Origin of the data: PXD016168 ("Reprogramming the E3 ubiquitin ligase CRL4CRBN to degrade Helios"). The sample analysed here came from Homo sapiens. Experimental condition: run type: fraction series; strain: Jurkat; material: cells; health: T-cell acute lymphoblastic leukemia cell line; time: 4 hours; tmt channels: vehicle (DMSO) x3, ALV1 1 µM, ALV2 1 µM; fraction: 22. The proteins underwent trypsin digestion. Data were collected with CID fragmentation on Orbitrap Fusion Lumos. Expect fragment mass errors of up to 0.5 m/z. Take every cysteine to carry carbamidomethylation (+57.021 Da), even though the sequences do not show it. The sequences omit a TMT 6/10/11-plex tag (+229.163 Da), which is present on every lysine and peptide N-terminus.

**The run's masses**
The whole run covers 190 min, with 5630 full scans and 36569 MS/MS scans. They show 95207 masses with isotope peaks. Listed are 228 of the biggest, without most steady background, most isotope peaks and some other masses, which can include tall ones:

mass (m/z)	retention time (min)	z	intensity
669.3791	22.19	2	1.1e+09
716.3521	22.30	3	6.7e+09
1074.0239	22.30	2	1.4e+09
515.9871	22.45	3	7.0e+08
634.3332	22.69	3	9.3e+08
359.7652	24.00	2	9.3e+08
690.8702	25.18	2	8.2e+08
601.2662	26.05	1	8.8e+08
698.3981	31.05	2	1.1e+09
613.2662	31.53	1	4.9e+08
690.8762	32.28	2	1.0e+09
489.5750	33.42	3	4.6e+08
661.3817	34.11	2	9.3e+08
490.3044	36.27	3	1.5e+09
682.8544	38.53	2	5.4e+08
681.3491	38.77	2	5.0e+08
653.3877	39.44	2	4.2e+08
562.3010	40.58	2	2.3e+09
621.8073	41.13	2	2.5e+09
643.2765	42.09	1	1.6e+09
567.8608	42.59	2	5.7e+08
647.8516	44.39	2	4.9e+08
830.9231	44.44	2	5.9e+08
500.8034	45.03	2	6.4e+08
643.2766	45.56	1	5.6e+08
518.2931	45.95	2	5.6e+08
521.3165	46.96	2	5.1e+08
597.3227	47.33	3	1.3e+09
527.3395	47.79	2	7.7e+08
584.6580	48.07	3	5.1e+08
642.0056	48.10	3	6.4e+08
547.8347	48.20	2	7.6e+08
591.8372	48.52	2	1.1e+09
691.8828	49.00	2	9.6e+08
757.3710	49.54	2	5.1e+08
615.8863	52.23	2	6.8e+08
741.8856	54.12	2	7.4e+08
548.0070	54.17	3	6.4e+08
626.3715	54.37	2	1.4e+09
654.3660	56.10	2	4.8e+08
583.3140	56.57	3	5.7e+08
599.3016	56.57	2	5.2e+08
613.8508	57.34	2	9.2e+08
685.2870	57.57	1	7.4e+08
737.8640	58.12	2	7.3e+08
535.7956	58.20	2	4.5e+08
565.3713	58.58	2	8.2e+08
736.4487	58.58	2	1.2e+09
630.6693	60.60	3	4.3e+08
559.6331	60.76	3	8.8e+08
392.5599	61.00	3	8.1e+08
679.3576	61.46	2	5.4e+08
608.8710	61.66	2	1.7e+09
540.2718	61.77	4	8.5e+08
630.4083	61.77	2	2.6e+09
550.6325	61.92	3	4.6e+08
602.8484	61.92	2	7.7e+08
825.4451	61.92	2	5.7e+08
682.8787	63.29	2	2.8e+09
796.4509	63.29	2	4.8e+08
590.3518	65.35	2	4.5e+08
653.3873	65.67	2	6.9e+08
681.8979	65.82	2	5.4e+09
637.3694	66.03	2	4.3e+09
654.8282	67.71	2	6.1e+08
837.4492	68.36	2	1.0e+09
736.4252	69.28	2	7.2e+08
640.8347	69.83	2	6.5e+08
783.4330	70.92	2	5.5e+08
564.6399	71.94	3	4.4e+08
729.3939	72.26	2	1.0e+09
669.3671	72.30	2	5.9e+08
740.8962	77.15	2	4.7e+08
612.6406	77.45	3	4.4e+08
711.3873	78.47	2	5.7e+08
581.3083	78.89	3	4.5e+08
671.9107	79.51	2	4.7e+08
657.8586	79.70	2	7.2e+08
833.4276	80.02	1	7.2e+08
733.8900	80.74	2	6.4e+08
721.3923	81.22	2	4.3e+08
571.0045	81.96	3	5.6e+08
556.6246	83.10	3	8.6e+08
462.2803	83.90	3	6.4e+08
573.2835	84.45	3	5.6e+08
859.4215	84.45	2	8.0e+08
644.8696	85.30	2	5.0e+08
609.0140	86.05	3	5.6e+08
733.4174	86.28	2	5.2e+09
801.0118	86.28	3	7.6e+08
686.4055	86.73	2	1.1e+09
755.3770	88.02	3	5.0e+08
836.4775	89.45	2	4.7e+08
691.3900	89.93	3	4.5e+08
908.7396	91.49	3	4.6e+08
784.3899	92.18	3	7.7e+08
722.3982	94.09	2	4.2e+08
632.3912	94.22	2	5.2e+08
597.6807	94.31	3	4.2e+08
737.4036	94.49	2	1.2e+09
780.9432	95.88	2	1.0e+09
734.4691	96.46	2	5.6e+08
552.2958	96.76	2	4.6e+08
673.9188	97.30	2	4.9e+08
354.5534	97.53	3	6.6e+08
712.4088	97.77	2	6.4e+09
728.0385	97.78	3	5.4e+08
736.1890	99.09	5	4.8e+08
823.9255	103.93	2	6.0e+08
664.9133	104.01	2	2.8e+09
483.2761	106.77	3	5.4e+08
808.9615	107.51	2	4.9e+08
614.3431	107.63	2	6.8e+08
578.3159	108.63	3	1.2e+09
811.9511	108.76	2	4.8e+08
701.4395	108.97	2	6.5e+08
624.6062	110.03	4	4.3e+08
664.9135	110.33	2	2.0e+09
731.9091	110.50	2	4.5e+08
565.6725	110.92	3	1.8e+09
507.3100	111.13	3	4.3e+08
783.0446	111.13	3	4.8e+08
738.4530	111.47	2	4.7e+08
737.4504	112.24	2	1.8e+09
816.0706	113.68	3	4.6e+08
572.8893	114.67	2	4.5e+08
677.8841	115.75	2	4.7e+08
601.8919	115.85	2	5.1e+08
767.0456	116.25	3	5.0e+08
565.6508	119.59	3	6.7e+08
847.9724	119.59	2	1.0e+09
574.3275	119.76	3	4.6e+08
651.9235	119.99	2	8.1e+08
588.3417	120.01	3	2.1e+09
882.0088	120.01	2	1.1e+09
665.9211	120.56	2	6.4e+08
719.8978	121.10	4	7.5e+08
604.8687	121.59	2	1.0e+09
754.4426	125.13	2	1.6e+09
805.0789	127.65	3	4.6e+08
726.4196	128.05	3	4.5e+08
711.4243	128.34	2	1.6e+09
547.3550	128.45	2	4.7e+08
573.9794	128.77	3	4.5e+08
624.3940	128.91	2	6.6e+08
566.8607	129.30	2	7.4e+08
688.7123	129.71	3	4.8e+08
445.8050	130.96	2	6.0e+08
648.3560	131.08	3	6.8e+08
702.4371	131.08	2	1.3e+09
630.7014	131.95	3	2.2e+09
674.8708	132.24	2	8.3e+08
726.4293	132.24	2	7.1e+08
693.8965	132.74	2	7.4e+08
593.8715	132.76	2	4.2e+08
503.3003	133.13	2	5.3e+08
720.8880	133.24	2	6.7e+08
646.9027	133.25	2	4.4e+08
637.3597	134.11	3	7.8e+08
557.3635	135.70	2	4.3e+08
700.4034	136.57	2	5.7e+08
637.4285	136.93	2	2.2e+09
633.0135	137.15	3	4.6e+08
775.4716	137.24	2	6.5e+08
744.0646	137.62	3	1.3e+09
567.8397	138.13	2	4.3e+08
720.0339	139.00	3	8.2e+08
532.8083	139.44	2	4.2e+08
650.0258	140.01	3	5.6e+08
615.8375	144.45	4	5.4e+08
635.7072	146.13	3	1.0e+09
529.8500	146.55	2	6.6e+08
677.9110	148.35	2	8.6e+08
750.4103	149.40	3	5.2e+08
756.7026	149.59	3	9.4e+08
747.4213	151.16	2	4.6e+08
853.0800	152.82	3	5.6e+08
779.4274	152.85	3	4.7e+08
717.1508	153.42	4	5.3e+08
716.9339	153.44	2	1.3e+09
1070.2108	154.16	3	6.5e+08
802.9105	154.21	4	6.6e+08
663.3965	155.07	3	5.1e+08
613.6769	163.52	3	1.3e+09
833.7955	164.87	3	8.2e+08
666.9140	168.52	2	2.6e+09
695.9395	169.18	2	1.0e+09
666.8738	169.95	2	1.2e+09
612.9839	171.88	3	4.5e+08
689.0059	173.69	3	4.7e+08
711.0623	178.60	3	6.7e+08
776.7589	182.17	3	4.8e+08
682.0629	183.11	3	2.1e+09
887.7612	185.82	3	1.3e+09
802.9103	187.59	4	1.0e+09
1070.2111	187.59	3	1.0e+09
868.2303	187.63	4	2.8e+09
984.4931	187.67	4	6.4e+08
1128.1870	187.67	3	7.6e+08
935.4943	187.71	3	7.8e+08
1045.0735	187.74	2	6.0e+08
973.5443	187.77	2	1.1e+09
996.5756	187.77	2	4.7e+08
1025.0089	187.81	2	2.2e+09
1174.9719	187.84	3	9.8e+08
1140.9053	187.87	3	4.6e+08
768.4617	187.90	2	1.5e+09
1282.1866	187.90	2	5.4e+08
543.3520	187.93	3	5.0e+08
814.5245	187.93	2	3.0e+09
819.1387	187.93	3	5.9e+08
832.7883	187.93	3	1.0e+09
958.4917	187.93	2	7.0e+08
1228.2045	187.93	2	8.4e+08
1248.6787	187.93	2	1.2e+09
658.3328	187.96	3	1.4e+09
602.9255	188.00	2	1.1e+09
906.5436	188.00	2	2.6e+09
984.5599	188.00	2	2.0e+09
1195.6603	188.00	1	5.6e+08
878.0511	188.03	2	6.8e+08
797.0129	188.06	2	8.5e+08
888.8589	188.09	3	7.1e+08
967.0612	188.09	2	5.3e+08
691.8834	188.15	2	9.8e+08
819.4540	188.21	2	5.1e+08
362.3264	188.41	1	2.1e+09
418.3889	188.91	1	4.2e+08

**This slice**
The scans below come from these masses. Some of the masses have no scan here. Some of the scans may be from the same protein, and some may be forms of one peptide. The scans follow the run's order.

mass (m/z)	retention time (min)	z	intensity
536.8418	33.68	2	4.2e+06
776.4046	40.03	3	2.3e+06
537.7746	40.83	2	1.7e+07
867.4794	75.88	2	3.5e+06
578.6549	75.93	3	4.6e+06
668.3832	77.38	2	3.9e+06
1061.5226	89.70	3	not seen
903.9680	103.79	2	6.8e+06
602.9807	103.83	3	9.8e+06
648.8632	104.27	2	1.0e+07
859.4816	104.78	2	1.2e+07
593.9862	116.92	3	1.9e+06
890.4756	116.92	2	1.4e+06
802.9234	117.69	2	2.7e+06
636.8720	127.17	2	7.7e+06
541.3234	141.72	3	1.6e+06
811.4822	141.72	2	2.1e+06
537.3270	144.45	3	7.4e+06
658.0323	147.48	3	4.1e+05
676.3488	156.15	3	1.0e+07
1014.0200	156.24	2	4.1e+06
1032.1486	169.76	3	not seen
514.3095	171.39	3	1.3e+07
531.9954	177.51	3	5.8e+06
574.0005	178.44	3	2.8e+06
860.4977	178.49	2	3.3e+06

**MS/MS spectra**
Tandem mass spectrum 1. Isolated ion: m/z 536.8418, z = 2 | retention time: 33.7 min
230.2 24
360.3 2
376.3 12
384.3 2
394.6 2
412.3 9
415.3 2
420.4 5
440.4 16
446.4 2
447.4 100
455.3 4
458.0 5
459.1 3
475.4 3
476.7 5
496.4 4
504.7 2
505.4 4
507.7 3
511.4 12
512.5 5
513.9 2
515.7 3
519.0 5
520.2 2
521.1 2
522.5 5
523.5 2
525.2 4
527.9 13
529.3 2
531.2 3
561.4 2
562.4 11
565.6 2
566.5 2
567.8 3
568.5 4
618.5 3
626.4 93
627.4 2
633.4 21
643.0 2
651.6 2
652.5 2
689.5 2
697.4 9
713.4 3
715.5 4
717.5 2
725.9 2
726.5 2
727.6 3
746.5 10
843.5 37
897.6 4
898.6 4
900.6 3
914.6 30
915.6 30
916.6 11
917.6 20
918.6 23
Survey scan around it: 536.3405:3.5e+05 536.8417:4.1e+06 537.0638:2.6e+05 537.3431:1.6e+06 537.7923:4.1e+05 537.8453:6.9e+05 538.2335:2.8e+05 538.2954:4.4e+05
First choice: no confident match

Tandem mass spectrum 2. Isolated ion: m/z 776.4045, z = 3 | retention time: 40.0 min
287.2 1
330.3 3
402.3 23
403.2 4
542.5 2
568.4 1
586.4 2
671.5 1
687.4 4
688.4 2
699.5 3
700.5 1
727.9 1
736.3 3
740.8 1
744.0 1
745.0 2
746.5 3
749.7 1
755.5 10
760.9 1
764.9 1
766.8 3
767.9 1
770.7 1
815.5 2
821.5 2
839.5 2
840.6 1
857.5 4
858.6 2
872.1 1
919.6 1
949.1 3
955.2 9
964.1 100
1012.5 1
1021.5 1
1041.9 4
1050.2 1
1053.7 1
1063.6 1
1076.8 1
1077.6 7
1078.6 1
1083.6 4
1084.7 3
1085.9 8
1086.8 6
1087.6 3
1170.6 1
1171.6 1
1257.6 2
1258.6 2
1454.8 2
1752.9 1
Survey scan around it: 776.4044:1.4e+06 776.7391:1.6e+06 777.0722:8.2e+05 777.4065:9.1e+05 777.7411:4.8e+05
First choice: GDPSIASPVSSPCRPVSSAAR, 99%
Matched peaks: 402.3 (b2); 403.2 (b2 isotope); 857.5 (b7); 1041.9 (b19^2); 1083.6 (y10-NH3); 699.5 (b5); 736.3 (y14^2); 839.5 (b7-H2O); 858.6 (b7 isotope); 586.4 (b4); 287.2 (b1); 700.5 (b5 isotope); 840.6 (b7-H2O isotope)

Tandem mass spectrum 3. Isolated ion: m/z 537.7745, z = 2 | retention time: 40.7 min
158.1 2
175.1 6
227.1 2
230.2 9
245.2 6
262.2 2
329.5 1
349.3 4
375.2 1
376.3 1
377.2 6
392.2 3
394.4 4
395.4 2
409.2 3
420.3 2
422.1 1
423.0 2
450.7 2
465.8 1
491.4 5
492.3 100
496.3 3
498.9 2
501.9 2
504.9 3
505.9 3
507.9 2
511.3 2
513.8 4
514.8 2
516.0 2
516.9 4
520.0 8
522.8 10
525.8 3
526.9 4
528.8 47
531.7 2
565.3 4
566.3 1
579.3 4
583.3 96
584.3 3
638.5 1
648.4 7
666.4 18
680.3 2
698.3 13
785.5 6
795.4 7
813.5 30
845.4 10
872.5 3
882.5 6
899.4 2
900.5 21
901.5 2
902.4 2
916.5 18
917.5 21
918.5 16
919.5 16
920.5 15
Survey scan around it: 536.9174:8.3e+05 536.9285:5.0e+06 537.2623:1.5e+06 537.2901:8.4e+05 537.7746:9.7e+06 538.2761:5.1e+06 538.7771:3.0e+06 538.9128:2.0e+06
First choice: FDSSFSR, 99%
Matched peaks: 492.3 (b2); 583.3 (y5); 528.8 (parent-H2O^2); 813.5 (b5); 900.5 (b6); 666.4 (b4); 698.3 (y6); 795.4 (b5-H2O); 648.4 (b4-H2O); 175.1 (y1); 882.5 (b6-H2O); 785.5 (a5); 377.2 (b1); 245.2 (y2-NH3); 565.3 (y5-H2O); 579.3 (b3); 349.3 (a1); 872.5 (a6); 496.3 (y4); 392.2 (y3-NH3); 584.3 (y5 isotope); 409.2 (y3); 158.1 (y1-NH3); 901.5 (b6 isotope); 262.2 (y2)

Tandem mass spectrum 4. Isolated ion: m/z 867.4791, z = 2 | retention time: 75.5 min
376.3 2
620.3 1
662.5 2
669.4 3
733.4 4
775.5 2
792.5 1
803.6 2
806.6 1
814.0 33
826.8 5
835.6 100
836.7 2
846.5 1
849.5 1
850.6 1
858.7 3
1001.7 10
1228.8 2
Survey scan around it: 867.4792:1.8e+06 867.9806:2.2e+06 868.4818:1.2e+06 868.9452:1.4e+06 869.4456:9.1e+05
First choice: M[+15.9949]ENLPEINTAK, 90%
Matched peaks: 1001.7 (y7); 733.4 (b4); 858.7 (parent-H2O^2); 1228.8 (y9); 376.3 (y1); 662.5 (y4); 620.3 (b3)

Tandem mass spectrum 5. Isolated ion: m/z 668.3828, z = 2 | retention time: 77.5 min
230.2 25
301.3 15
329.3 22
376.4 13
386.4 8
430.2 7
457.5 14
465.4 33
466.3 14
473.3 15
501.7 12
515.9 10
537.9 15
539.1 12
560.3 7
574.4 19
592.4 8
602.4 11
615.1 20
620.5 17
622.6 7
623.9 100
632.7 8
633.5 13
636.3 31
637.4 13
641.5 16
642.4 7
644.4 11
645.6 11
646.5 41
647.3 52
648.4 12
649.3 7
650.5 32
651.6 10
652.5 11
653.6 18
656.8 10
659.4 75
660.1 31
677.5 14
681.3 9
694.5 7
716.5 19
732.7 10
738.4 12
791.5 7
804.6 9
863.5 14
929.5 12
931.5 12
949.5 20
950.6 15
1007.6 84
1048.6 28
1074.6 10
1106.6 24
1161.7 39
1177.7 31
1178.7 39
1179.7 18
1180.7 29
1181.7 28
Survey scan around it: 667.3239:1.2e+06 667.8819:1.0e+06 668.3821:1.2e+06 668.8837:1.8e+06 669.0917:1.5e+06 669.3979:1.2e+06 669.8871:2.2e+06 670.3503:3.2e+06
First choice: VGSFGNGTVLR, 99%
Matched peaks: 1007.6 (y10); 1161.7 (b10); 1048.6 (b9); 329.3 (b1); 949.5 (b8); 716.5 (y7); 620.5 (b4); 950.6 (y9); 473.3 (b3); 301.3 (a1); 863.5 (y8); 677.5 (b5); 931.5 (b8-H2O); 602.4 (b4-H2O); 592.4 (a4); 386.4 (b2); 791.5 (b6)

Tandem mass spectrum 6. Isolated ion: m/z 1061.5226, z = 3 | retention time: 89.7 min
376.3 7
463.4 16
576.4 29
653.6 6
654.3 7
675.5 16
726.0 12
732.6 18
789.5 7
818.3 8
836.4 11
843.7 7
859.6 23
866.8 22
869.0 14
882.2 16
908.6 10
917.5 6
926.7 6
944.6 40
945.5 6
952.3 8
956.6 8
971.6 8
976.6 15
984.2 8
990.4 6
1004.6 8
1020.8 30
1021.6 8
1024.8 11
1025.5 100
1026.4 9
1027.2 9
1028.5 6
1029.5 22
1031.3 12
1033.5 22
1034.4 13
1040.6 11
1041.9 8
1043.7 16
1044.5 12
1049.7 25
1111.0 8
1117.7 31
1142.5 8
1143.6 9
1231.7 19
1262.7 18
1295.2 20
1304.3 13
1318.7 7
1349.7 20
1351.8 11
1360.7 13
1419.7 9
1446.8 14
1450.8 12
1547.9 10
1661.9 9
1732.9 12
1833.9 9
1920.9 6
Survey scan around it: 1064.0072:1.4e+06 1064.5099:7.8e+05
First choice: VDSEENTLNSQTNATSGM[+15.9949]NPDGVLSK, 99%
Matched peaks: 944.6 (y7); 1117.7 (b8); 576.4 (y3); 866.8 (b14^2); 1033.5 (y18^2); 1349.7 (y11); 1295.2 (b23-H2O^2); 1231.7 (b9); 732.6 (y5); 1262.7 (y10); 675.5 (y4); 463.4 (y2); 976.6 (y17^2); 1446.8 (b11); 869.0 (y15^2); 1360.7 (b24^2); 1304.3 (b23^2); 1450.8 (y12); 726.0 (y12^2); 1732.9 (b14); 1040.6 (y8-H2O); 1351.8 (b24-H2O^2); 1024.8 (y18-H2O^2); 1547.9 (b12); 908.6 (b15-H2O^2); 1833.9 (b15); 1661.9 (b13); 1111.0 (b19-H2O^2); 1004.6 (b7); 818.3 (y14^2); 376.3 (y1); 789.5 (b5); 1318.7 (b10); 926.7 (y7-H2O); 1920.9 (b16); 945.5 (y7 isotope); 917.5 (b15^2)

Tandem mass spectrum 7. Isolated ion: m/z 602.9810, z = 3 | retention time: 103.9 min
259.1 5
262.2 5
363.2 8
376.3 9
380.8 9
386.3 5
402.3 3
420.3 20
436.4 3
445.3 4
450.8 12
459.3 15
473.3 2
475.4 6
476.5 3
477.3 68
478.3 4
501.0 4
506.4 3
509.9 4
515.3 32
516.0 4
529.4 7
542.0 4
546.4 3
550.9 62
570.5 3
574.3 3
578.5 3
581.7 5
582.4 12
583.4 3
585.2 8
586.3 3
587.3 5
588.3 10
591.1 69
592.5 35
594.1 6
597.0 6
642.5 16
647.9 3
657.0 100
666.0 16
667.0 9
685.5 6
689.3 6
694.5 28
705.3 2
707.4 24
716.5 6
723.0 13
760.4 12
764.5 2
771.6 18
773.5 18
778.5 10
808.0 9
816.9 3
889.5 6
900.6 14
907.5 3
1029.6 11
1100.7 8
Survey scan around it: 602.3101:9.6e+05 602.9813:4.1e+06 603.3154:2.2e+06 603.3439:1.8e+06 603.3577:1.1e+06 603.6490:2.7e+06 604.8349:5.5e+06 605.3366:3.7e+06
First choice: LSVLEEEATEGGTSR, 99%
Matched peaks: 657.0 (b10-H2O^2); 477.3 (y5); 550.9 (b8^2); 592.5 (b9-H2O^2); 515.3 (b7^2); 694.5 (b11^2); 707.4 (y7); 420.3 (y4); 773.5 (b13^2); 771.6 (b5); 642.5 (b4); 666.0 (b10^2); 459.3 (y5-H2O); 900.6 (b6); 723.0 (b12^2); 760.4 (y8-H2O); 1029.6 (b7); 778.5 (y8); 588.3 (y6-H2O); 380.8 (y8-H2O^2); 808.0 (b14-H2O^2); 363.2 (y3); 1100.7 (b8); 529.4 (b3); 889.5 (y9-H2O); 262.2 (y2); 478.3 (y5 isotope); 506.4 (b7-H2O^2); 907.5 (y9); 764.5 (b13-H2O^2)

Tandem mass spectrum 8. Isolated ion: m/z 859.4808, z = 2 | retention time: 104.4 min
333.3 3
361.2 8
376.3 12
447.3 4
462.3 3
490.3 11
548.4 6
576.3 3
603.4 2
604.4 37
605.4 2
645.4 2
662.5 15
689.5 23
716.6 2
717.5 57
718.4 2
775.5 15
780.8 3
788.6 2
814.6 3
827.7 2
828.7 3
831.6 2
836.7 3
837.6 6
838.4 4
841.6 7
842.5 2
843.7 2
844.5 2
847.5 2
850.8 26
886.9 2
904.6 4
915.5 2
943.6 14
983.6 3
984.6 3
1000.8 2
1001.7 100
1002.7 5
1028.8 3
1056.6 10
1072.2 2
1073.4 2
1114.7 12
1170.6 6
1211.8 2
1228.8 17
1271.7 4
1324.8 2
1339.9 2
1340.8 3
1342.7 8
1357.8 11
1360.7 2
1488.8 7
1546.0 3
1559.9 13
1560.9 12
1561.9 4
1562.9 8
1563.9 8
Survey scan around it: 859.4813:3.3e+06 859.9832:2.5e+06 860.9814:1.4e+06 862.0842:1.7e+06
Relative to scan 4, the neutral mass is about 16.00 Da lighter. Shared peaks include that scan's y1, y4, y7 and y9. Shifted by that mass: scan 4's b3 to 604.4, b4 to 717.5.
First choice: MENLPEINTAK, 99%
Matched peaks: 1001.7 (y7); 717.5 (b4); 604.4 (b3); 850.8 (parent-H2O^2); 689.5 (a4); 1228.8 (y9); 662.5 (y4); 775.5 (y5); 943.6 (b6); 1114.7 (y8); 376.3 (y1); 1357.8 (y10); 490.3 (b2); 1056.6 (b7); 1342.7 (b10); 361.2 (b1); 548.4 (y3); 1170.6 (b8); 1002.7 (y7 isotope); 447.3 (y2); 1271.7 (b9); 904.6 (y6); 983.6 (y7-H2O); 333.3 (a1); 462.3 (a2); 576.3 (a3); 1340.8 (y10-NH3); 814.6 (b5); 1324.8 (b10-H2O); 718.4 (b4 isotope); 1339.9 (y10-H2O); 605.4 (b3 isotope)

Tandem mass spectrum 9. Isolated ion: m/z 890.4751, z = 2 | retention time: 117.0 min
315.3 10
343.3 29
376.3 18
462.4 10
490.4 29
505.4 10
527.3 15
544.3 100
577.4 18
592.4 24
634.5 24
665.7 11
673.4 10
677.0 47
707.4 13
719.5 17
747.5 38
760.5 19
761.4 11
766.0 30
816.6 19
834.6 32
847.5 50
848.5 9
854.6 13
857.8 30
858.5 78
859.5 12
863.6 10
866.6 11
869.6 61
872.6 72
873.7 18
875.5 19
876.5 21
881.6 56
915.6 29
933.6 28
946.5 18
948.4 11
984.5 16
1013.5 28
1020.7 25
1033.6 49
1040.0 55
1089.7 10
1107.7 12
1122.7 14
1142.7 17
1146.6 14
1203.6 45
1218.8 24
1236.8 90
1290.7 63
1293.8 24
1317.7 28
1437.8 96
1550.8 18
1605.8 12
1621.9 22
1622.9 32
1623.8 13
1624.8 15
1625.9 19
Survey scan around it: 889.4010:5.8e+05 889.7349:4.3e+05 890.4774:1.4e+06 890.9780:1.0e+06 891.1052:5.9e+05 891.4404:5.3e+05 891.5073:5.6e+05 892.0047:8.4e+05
First choice: LFSGLSVSSEGPSQR, 99%
Matched peaks: 544.3 (y5); 1437.8 (y14); 1236.8 (b10); 1290.7 (y13); 881.6 (parent-H2O^2); 847.5 (y8); 1033.6 (y10); 1203.6 (y12); 747.5 (b5); 834.6 (b6); 915.6 (b7-H2O); 490.4 (b2); 343.3 (b1); 933.6 (b7); 1020.7 (b8); 634.5 (b4); 1218.8 (b10-H2O); 1293.8 (b11); 816.6 (b6-H2O); 760.5 (y7); 577.4 (b3); 946.5 (y9); 719.5 (a5 or y14^2); 527.3 (y5-NH3); 1146.6 (y11); 1107.7 (b9); 1605.8 (b14); 761.4 (y7 isotope); 462.4 (a2); 315.3 (a1); 1089.7 (b9-H2O); 673.4 (y6); 848.5 (y8 isotope)

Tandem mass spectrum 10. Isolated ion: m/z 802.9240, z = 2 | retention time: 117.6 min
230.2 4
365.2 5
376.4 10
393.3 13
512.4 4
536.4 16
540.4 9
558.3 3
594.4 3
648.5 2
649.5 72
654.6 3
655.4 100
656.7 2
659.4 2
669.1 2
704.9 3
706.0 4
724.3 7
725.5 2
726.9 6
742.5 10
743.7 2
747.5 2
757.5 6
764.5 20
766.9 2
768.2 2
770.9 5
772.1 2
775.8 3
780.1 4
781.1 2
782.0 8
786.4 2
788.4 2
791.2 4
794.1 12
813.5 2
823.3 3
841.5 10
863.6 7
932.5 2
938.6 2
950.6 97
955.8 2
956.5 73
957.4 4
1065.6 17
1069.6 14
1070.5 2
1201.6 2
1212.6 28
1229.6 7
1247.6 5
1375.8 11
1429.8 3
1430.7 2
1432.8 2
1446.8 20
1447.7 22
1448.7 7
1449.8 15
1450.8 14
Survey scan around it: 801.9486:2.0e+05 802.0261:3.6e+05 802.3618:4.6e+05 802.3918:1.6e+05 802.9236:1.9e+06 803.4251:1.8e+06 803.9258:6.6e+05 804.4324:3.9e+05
First choice: YFDSVDICK, 99%
Matched peaks: 655.4 (b3); 950.6 (y6); 956.5 (b6); 649.5 (y3); 1212.6 (y8); 764.5 (y4); 1065.6 (y7); 536.4 (y2); 1069.6 (b7); 393.3 (b1); 794.1 (parent-H2O^2); 742.5 (b4); 841.5 (b5); 376.4 (y1); 540.4 (b2); 724.3 (b4-H2O); 863.6 (y5); 1229.6 (b8); 365.2 (a1); 957.4 (b6 isotope); 512.4 (a2); 823.3 (b5-H2O); 725.5 (b4-H2O isotope); 813.5 (a5); 1201.6 (a8); 747.5 (y4-NH3); 1070.5 (b7 isotope)

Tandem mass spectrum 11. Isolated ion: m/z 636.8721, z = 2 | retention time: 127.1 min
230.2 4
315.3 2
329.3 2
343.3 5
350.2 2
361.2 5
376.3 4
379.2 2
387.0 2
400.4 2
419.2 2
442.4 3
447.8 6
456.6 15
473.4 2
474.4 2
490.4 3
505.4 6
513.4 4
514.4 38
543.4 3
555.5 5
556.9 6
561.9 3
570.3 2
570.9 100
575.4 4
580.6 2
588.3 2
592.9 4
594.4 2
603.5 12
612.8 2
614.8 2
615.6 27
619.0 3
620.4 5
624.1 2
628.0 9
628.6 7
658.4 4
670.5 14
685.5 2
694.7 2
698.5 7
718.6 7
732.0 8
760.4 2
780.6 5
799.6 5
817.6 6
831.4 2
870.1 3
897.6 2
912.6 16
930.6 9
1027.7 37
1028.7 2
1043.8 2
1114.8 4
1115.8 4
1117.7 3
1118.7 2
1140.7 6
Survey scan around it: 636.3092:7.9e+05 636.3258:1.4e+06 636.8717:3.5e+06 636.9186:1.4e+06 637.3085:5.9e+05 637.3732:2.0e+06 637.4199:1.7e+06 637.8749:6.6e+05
First choice: VLAGQTLDIN, 99%
Matched peaks: 1027.7 (b8); 912.6 (b7); 670.5 (a5); 628.0 (parent-H2O^2); 698.5 (b5); 1140.7 (b9); 799.6 (b6); 361.2 (y3); 575.4 (y5); 513.4 (b3); 442.4 (b2); 831.4 (y8); 685.5 (y6-H2O); 1028.7 (b8 isotope); 474.4 (y4); 760.4 (y7); 329.3 (b1)

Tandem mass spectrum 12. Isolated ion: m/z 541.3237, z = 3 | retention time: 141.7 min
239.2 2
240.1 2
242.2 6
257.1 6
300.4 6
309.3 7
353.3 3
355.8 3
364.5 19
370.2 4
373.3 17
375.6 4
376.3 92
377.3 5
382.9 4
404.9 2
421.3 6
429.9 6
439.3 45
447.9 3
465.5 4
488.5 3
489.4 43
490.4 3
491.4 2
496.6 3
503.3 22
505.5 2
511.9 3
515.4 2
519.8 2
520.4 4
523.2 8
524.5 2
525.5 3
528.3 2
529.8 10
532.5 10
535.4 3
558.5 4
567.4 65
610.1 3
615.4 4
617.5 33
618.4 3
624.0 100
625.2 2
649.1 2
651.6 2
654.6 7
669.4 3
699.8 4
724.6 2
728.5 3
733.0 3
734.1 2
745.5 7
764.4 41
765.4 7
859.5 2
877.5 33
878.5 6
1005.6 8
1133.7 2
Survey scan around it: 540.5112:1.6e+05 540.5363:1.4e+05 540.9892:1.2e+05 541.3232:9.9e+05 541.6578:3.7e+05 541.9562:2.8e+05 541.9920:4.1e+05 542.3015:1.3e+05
First choice: LEYEIQQLK, 99%
Matched peaks: 624.0 (b8^2); 376.3 (y1); 567.4 (b7^2); 439.3 (b5^2); 489.4 (y2); 764.4 (b4); 617.5 (y3); 877.5 (b5); 503.3 (b6^2); 364.5 (y4-H2O^2 or y4-NH3^2); 373.3 (y4^2); 1005.6 (b6); 745.5 (y4); 765.4 (b4 isotope); 878.5 (b5 isotope); 429.9 (y5^2); 377.3 (y1 isotope); 382.9 (b4^2); 728.5 (y4-NH3); 618.4 (y3 isotope); 490.4 (y2 isotope); 859.5 (b5-H2O); 1133.7 (b7)

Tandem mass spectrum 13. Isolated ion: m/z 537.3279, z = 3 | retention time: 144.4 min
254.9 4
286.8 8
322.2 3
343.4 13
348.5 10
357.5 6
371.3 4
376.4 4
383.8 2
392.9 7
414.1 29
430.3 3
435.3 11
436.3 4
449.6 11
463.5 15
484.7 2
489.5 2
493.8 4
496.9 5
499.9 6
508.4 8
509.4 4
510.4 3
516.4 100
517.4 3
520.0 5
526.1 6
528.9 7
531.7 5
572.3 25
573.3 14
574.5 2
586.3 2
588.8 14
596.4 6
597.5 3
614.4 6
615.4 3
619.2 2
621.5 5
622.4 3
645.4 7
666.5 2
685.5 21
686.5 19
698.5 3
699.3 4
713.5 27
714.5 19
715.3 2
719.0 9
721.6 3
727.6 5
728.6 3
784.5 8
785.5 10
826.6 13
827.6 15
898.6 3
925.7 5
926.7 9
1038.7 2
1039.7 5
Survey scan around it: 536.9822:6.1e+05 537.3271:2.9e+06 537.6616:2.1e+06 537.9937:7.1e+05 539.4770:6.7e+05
First choice: SLPSVLVIHLM[+15.9949]R, 99%
Matched peaks: 414.1 (b6^2); 713.5 (b5); 572.3 (y4); 685.5 (y5); 463.5 (b7^2); 588.8 (b9^2); 826.6 (b6); 343.4 (y5^2); 435.3 (y3); 449.6 (y7^2); 784.5 (y6); 286.8 (y4^2); 392.9 (y6^2); 614.4 (b4); 596.4 (b4-H2O); 925.7 (b7); 520.0 (b8^2); 436.3 (y3 isotope); 322.2 (y2); 430.3 (b2); 615.4 (b4 isotope); 1038.7 (b8)

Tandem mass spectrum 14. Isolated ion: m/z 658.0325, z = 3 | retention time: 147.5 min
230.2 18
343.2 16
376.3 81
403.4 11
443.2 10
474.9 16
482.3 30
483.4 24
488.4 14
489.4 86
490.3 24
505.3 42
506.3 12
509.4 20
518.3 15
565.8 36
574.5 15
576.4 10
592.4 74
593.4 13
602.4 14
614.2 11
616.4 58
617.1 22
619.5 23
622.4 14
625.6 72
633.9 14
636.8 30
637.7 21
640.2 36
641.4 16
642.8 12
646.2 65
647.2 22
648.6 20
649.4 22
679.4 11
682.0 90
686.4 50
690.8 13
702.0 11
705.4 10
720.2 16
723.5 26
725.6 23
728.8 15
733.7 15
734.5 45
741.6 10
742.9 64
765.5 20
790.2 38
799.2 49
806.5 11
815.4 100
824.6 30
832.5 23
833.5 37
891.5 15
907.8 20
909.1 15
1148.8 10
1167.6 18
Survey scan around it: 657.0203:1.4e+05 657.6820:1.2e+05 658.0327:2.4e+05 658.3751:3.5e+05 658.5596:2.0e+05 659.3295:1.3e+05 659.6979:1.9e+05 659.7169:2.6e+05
First choice: LYSLNAGSLTMSEK, 99%
Matched peaks: 815.4 (y13^2); 376.3 (y1); 592.4 (y3); 625.6 (b10^2); 616.4 (b10-H2O^2); 799.2 (b13^2); 505.3 (y2); 790.2 (b13-H2O^2); 565.8 (b9-H2O^2); 824.6 (y5); 723.5 (y4); 509.4 (b8-H2O^2); 474.9 (b7^2); 343.2 (b1); 518.3 (b8^2); 891.5 (b6); 633.9 (y10^2); 488.4 (b2-H2O or y2-NH3); 690.8 (y11^2 or b11^2); 506.3 (y2 isotope); 806.5 (y5-H2O or y13-H2O^2); 1148.8 (b9)

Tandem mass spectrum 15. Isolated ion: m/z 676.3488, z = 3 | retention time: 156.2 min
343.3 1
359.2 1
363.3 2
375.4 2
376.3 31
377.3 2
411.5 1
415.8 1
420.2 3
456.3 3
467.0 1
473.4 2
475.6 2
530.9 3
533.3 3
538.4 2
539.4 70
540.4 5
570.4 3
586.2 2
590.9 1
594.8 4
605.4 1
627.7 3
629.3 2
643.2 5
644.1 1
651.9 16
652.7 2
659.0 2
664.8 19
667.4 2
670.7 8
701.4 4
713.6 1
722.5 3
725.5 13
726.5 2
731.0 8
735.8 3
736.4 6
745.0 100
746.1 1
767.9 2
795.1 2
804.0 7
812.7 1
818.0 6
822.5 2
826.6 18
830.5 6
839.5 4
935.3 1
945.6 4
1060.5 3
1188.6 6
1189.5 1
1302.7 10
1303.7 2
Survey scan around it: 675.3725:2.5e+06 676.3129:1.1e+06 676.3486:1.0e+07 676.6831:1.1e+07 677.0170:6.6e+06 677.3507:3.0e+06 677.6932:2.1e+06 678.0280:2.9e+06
First choice: ILNMEDDQNWYK, 99%
Matched peaks: 745.0 (b10^2); 539.4 (y2); 376.3 (y1); 826.6 (b11^2); 651.9 (b9^2); 725.5 (y3); 1302.7 (b9); 830.5 (b5); 1188.6 (b8); 540.4 (y2 isotope); 839.5 (y4); 945.6 (b6); 701.4 (b4); 594.8 (b8^2); 1060.5 (b7); 420.2 (y4^2); 570.4 (b3); 530.9 (b7^2); 456.3 (b2); 473.4 (b6^2); 363.3 (y3^2); 822.5 (y4-NH3); 1303.7 (b9 isotope); 726.5 (y3 isotope); 377.3 (y1 isotope); 343.3 (b1); 1189.5 (b8 isotope)

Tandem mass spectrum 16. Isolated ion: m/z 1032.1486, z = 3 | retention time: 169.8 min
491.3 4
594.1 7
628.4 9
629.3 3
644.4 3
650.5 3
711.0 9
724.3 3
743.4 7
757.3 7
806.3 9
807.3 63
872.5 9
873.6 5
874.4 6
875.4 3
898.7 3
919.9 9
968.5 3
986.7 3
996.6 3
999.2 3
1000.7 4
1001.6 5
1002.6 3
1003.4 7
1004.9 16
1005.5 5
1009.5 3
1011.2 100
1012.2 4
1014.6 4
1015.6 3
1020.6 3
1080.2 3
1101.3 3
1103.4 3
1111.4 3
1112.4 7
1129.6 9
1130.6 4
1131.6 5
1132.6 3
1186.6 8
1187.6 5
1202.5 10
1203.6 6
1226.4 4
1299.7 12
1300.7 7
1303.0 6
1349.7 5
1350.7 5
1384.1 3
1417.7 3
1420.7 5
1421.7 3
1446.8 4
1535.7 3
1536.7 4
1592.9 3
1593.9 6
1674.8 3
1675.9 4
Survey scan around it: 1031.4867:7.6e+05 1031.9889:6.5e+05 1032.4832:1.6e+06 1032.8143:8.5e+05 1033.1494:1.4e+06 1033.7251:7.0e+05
First choice: VGEELDEQGIM[+15.9949]LDAFAQEMDHTQSR, 99%
Matched peaks: 1299.7 (b10); 1202.5 (y10); 872.5 (b6); 1129.6 (b8); 711.0 (y12^2); 628.4 (y5); 1186.6 (b9); 1003.4 (y8); 1300.7 (b10 isotope); 743.4 (y6); 874.4 (y7); 1203.6 (y10 isotope); 1350.7 (y11 isotope); 1349.7 (y11); 1001.6 (b7); 1187.6 (b9 isotope); 1131.6 (y9); 1420.7 (y12); 1446.8 (b11); 1675.9 (b13 isotope); 1130.6 (b8 isotope); 491.3 (y4); 1674.8 (b13); 1421.7 (y12 isotope); 1002.6 (b7 isotope); 1535.7 (y13); 629.3 (y5 isotope); 875.4 (y7 isotope); 644.4 (b4); 1132.6 (y9 isotope)

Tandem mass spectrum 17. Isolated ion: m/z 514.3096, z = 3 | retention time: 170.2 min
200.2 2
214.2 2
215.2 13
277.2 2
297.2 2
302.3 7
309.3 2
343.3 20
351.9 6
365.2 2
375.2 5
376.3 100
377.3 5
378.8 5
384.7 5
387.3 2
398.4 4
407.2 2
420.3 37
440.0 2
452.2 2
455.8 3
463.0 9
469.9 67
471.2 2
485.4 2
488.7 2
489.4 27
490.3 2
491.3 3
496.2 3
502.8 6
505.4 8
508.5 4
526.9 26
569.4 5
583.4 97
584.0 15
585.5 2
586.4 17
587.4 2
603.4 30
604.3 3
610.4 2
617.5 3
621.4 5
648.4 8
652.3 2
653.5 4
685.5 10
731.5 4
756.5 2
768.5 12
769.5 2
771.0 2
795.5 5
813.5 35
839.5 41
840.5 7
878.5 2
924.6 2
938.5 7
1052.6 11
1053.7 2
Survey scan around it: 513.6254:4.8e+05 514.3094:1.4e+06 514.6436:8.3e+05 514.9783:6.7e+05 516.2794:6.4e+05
First choice: DYLFAVNIK, 99%
Matched peaks: 376.3 (y1); 583.4 (b8^2); 469.9 (b6^2); 839.5 (b5); 420.3 (b5^2); 603.4 (y3); 489.4 (y2); 526.9 (b7^2); 586.4 (y3-NH3); 768.5 (b4); 1052.6 (b7); 685.5 (y4-NH3); 938.5 (b6); 840.5 (b5 isotope); 302.3 (y3^2); 351.9 (y4^2); 377.3 (y1 isotope); 384.7 (b4^2); 621.4 (b3); 604.3 (y3 isotope); 585.5 (y3-H2O); 769.5 (b4 isotope); 1053.7 (b7 isotope); 587.4 (y3-NH3 isotope)

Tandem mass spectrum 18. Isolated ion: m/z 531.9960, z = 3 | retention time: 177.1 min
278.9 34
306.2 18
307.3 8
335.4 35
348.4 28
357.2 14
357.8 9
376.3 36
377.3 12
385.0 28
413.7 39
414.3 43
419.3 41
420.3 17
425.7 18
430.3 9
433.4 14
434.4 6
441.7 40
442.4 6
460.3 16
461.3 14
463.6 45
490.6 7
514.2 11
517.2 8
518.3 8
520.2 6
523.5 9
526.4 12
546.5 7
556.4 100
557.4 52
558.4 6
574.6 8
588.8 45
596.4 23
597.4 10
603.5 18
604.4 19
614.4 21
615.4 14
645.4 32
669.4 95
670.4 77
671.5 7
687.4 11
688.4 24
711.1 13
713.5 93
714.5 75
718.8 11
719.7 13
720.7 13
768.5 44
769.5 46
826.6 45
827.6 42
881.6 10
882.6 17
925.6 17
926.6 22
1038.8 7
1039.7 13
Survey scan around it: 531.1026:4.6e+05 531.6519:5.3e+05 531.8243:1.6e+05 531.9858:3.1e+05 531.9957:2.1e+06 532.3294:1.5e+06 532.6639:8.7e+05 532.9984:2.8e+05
Against scan 13, this peptide measures about 16.00 Da lighter. Shared peaks include scan 13's b5, b6, b6^2, b7, b7^2, b8, b8^2 and b9^2. Shifted by that mass, divided by the ion's charge: scan 13's y2 to 306.2, y3 to 419.3, y4 to 556.4, y4^2 to 278.9, y5 to 669.4.
First choice: SLPSVLVIHLMR, 99%
Matched peaks: 556.4 (y4); 669.4 (y5); 713.5 (b5); 463.6 (b7^2); 588.8 (b9^2); 826.6 (b6); 768.5 (y6); 419.3 (y3); 441.7 (y7^2); 413.7 (b6^2); 335.4 (y5^2); 278.9 (y4^2); 645.4 (b10^2); 385.0 (y6^2); 596.4 (b4-H2O); 614.4 (b4); 306.2 (y2); 925.6 (b7); 881.6 (y7); 597.4 (b4-H2O isotope); 430.3 (b2); 1038.8 (b8); 520.2 (b8^2)

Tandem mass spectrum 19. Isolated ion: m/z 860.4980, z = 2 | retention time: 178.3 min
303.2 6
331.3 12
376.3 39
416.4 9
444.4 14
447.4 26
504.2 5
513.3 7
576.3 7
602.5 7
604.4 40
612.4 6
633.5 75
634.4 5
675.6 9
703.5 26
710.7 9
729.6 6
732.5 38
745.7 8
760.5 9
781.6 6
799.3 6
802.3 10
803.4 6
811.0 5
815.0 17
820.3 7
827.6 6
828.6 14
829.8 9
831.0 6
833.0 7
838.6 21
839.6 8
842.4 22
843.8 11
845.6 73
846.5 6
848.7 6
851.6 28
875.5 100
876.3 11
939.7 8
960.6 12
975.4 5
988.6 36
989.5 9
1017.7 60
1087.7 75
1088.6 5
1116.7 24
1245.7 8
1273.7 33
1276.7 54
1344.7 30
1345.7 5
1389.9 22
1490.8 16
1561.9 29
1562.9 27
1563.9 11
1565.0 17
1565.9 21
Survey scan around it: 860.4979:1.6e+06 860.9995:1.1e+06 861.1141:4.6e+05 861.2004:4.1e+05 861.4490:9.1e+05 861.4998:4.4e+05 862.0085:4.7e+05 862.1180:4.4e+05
First choice: TICVGDIVWAK, 99%
Matched peaks: 875.5 (b6); 633.5 (y3); 1087.7 (b8); 845.6 (y5); 1017.7 (y7); 1276.7 (y9); 604.4 (b3); 376.3 (y1); 732.5 (y4); 988.6 (b7); 1273.7 (b9); 1344.7 (b10); 851.6 (parent-H2O^2); 447.4 (y2); 703.5 (b4); 1116.7 (y8); 1389.9 (y10); 444.4 (b2); 828.6 (y5-NH3); 960.6 (y6); 331.3 (b1); 876.3 (b6 isotope); 416.4 (a2); 760.5 (b5); 989.5 (b7 isotope); 675.6 (a4); 576.3 (a3); 827.6 (y5-H2O); 303.2 (a1); 846.5 (y5 isotope); 1345.7 (b10 isotope); 1088.6 (b8 isotope); 634.4 (y3 isotope)

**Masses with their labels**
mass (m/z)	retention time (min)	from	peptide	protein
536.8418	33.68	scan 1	unknown	-
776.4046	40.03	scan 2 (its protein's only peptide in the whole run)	GDPSIASPVSSPCRPVSSAAR	MIDN (rests on one peptide)
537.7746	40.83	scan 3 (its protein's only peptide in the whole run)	FDSSFSR	ZNF22 (rests on one peptide)
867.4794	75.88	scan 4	M[+15.9949]ENLPEINTAK	DLGAP5
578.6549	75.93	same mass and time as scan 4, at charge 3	M[+15.9949]ENLPEINTAK	DLGAP5
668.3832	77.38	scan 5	VGSFGNGTVLR	OASL
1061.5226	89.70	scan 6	VDSEENTLNSQTNATSGM[+15.9949]NPDGVLSK	DLGAP5
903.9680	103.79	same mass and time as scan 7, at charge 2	LSVLEEEATEGGTSR	CAPN15
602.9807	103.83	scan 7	LSVLEEEATEGGTSR	CAPN15
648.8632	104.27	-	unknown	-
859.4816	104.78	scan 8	MENLPEINTAK	DLGAP5
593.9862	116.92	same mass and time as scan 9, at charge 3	LFSGLSVSSEGPSQR	DLGAP5
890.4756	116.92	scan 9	LFSGLSVSSEGPSQR	DLGAP5
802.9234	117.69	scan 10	YFDSVDICK	CAPN15
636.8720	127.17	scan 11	VLAGQTLDIN	RALY
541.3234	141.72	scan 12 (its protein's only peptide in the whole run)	LEYEIQQLK	KIF16B (rests on one peptide)
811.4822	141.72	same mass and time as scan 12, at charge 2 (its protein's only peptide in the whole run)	LEYEIQQLK	KIF16B (rests on one peptide)
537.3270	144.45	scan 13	SLPSVLVIHLM[+15.9949]R	USP24
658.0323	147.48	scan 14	LYSLNAGSLTMSEK	UGP2
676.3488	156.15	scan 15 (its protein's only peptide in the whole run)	ILNMEDDQNWYK	GRAPL (or a close relative) (rests on one peptide)
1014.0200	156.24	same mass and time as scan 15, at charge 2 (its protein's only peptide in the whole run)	ILNMEDDQNWYK	GRAPL (or a close relative) (rests on one peptide)
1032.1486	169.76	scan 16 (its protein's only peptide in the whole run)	VGEELDEQGIM[+15.9949]LDAFAQEMDHTQSR	STX10 (rests on one peptide)
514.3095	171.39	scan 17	DYLFAVNIK	CMTR1
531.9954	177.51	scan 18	SLPSVLVIHLMR	USP24
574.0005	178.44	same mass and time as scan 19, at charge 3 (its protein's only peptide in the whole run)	TICVGDIVWAK	PWWP2A (rests on one peptide)
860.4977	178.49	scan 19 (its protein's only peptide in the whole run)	TICVGDIVWAK	PWWP2A (rests on one peptide)

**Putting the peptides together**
- Scans 4, 6, 8 and 9: 3 peptides of Disks large-associated protein 5 (DLGAP5, Q15398). These scans cover residues 264-300 and 622-636 of its 846 residues.
- Scans 7 and 10: 2 peptides of Calpain-15 (CAPN15, O75808). These scans cover residues 295-309 and 783-791 of its 1086 residues.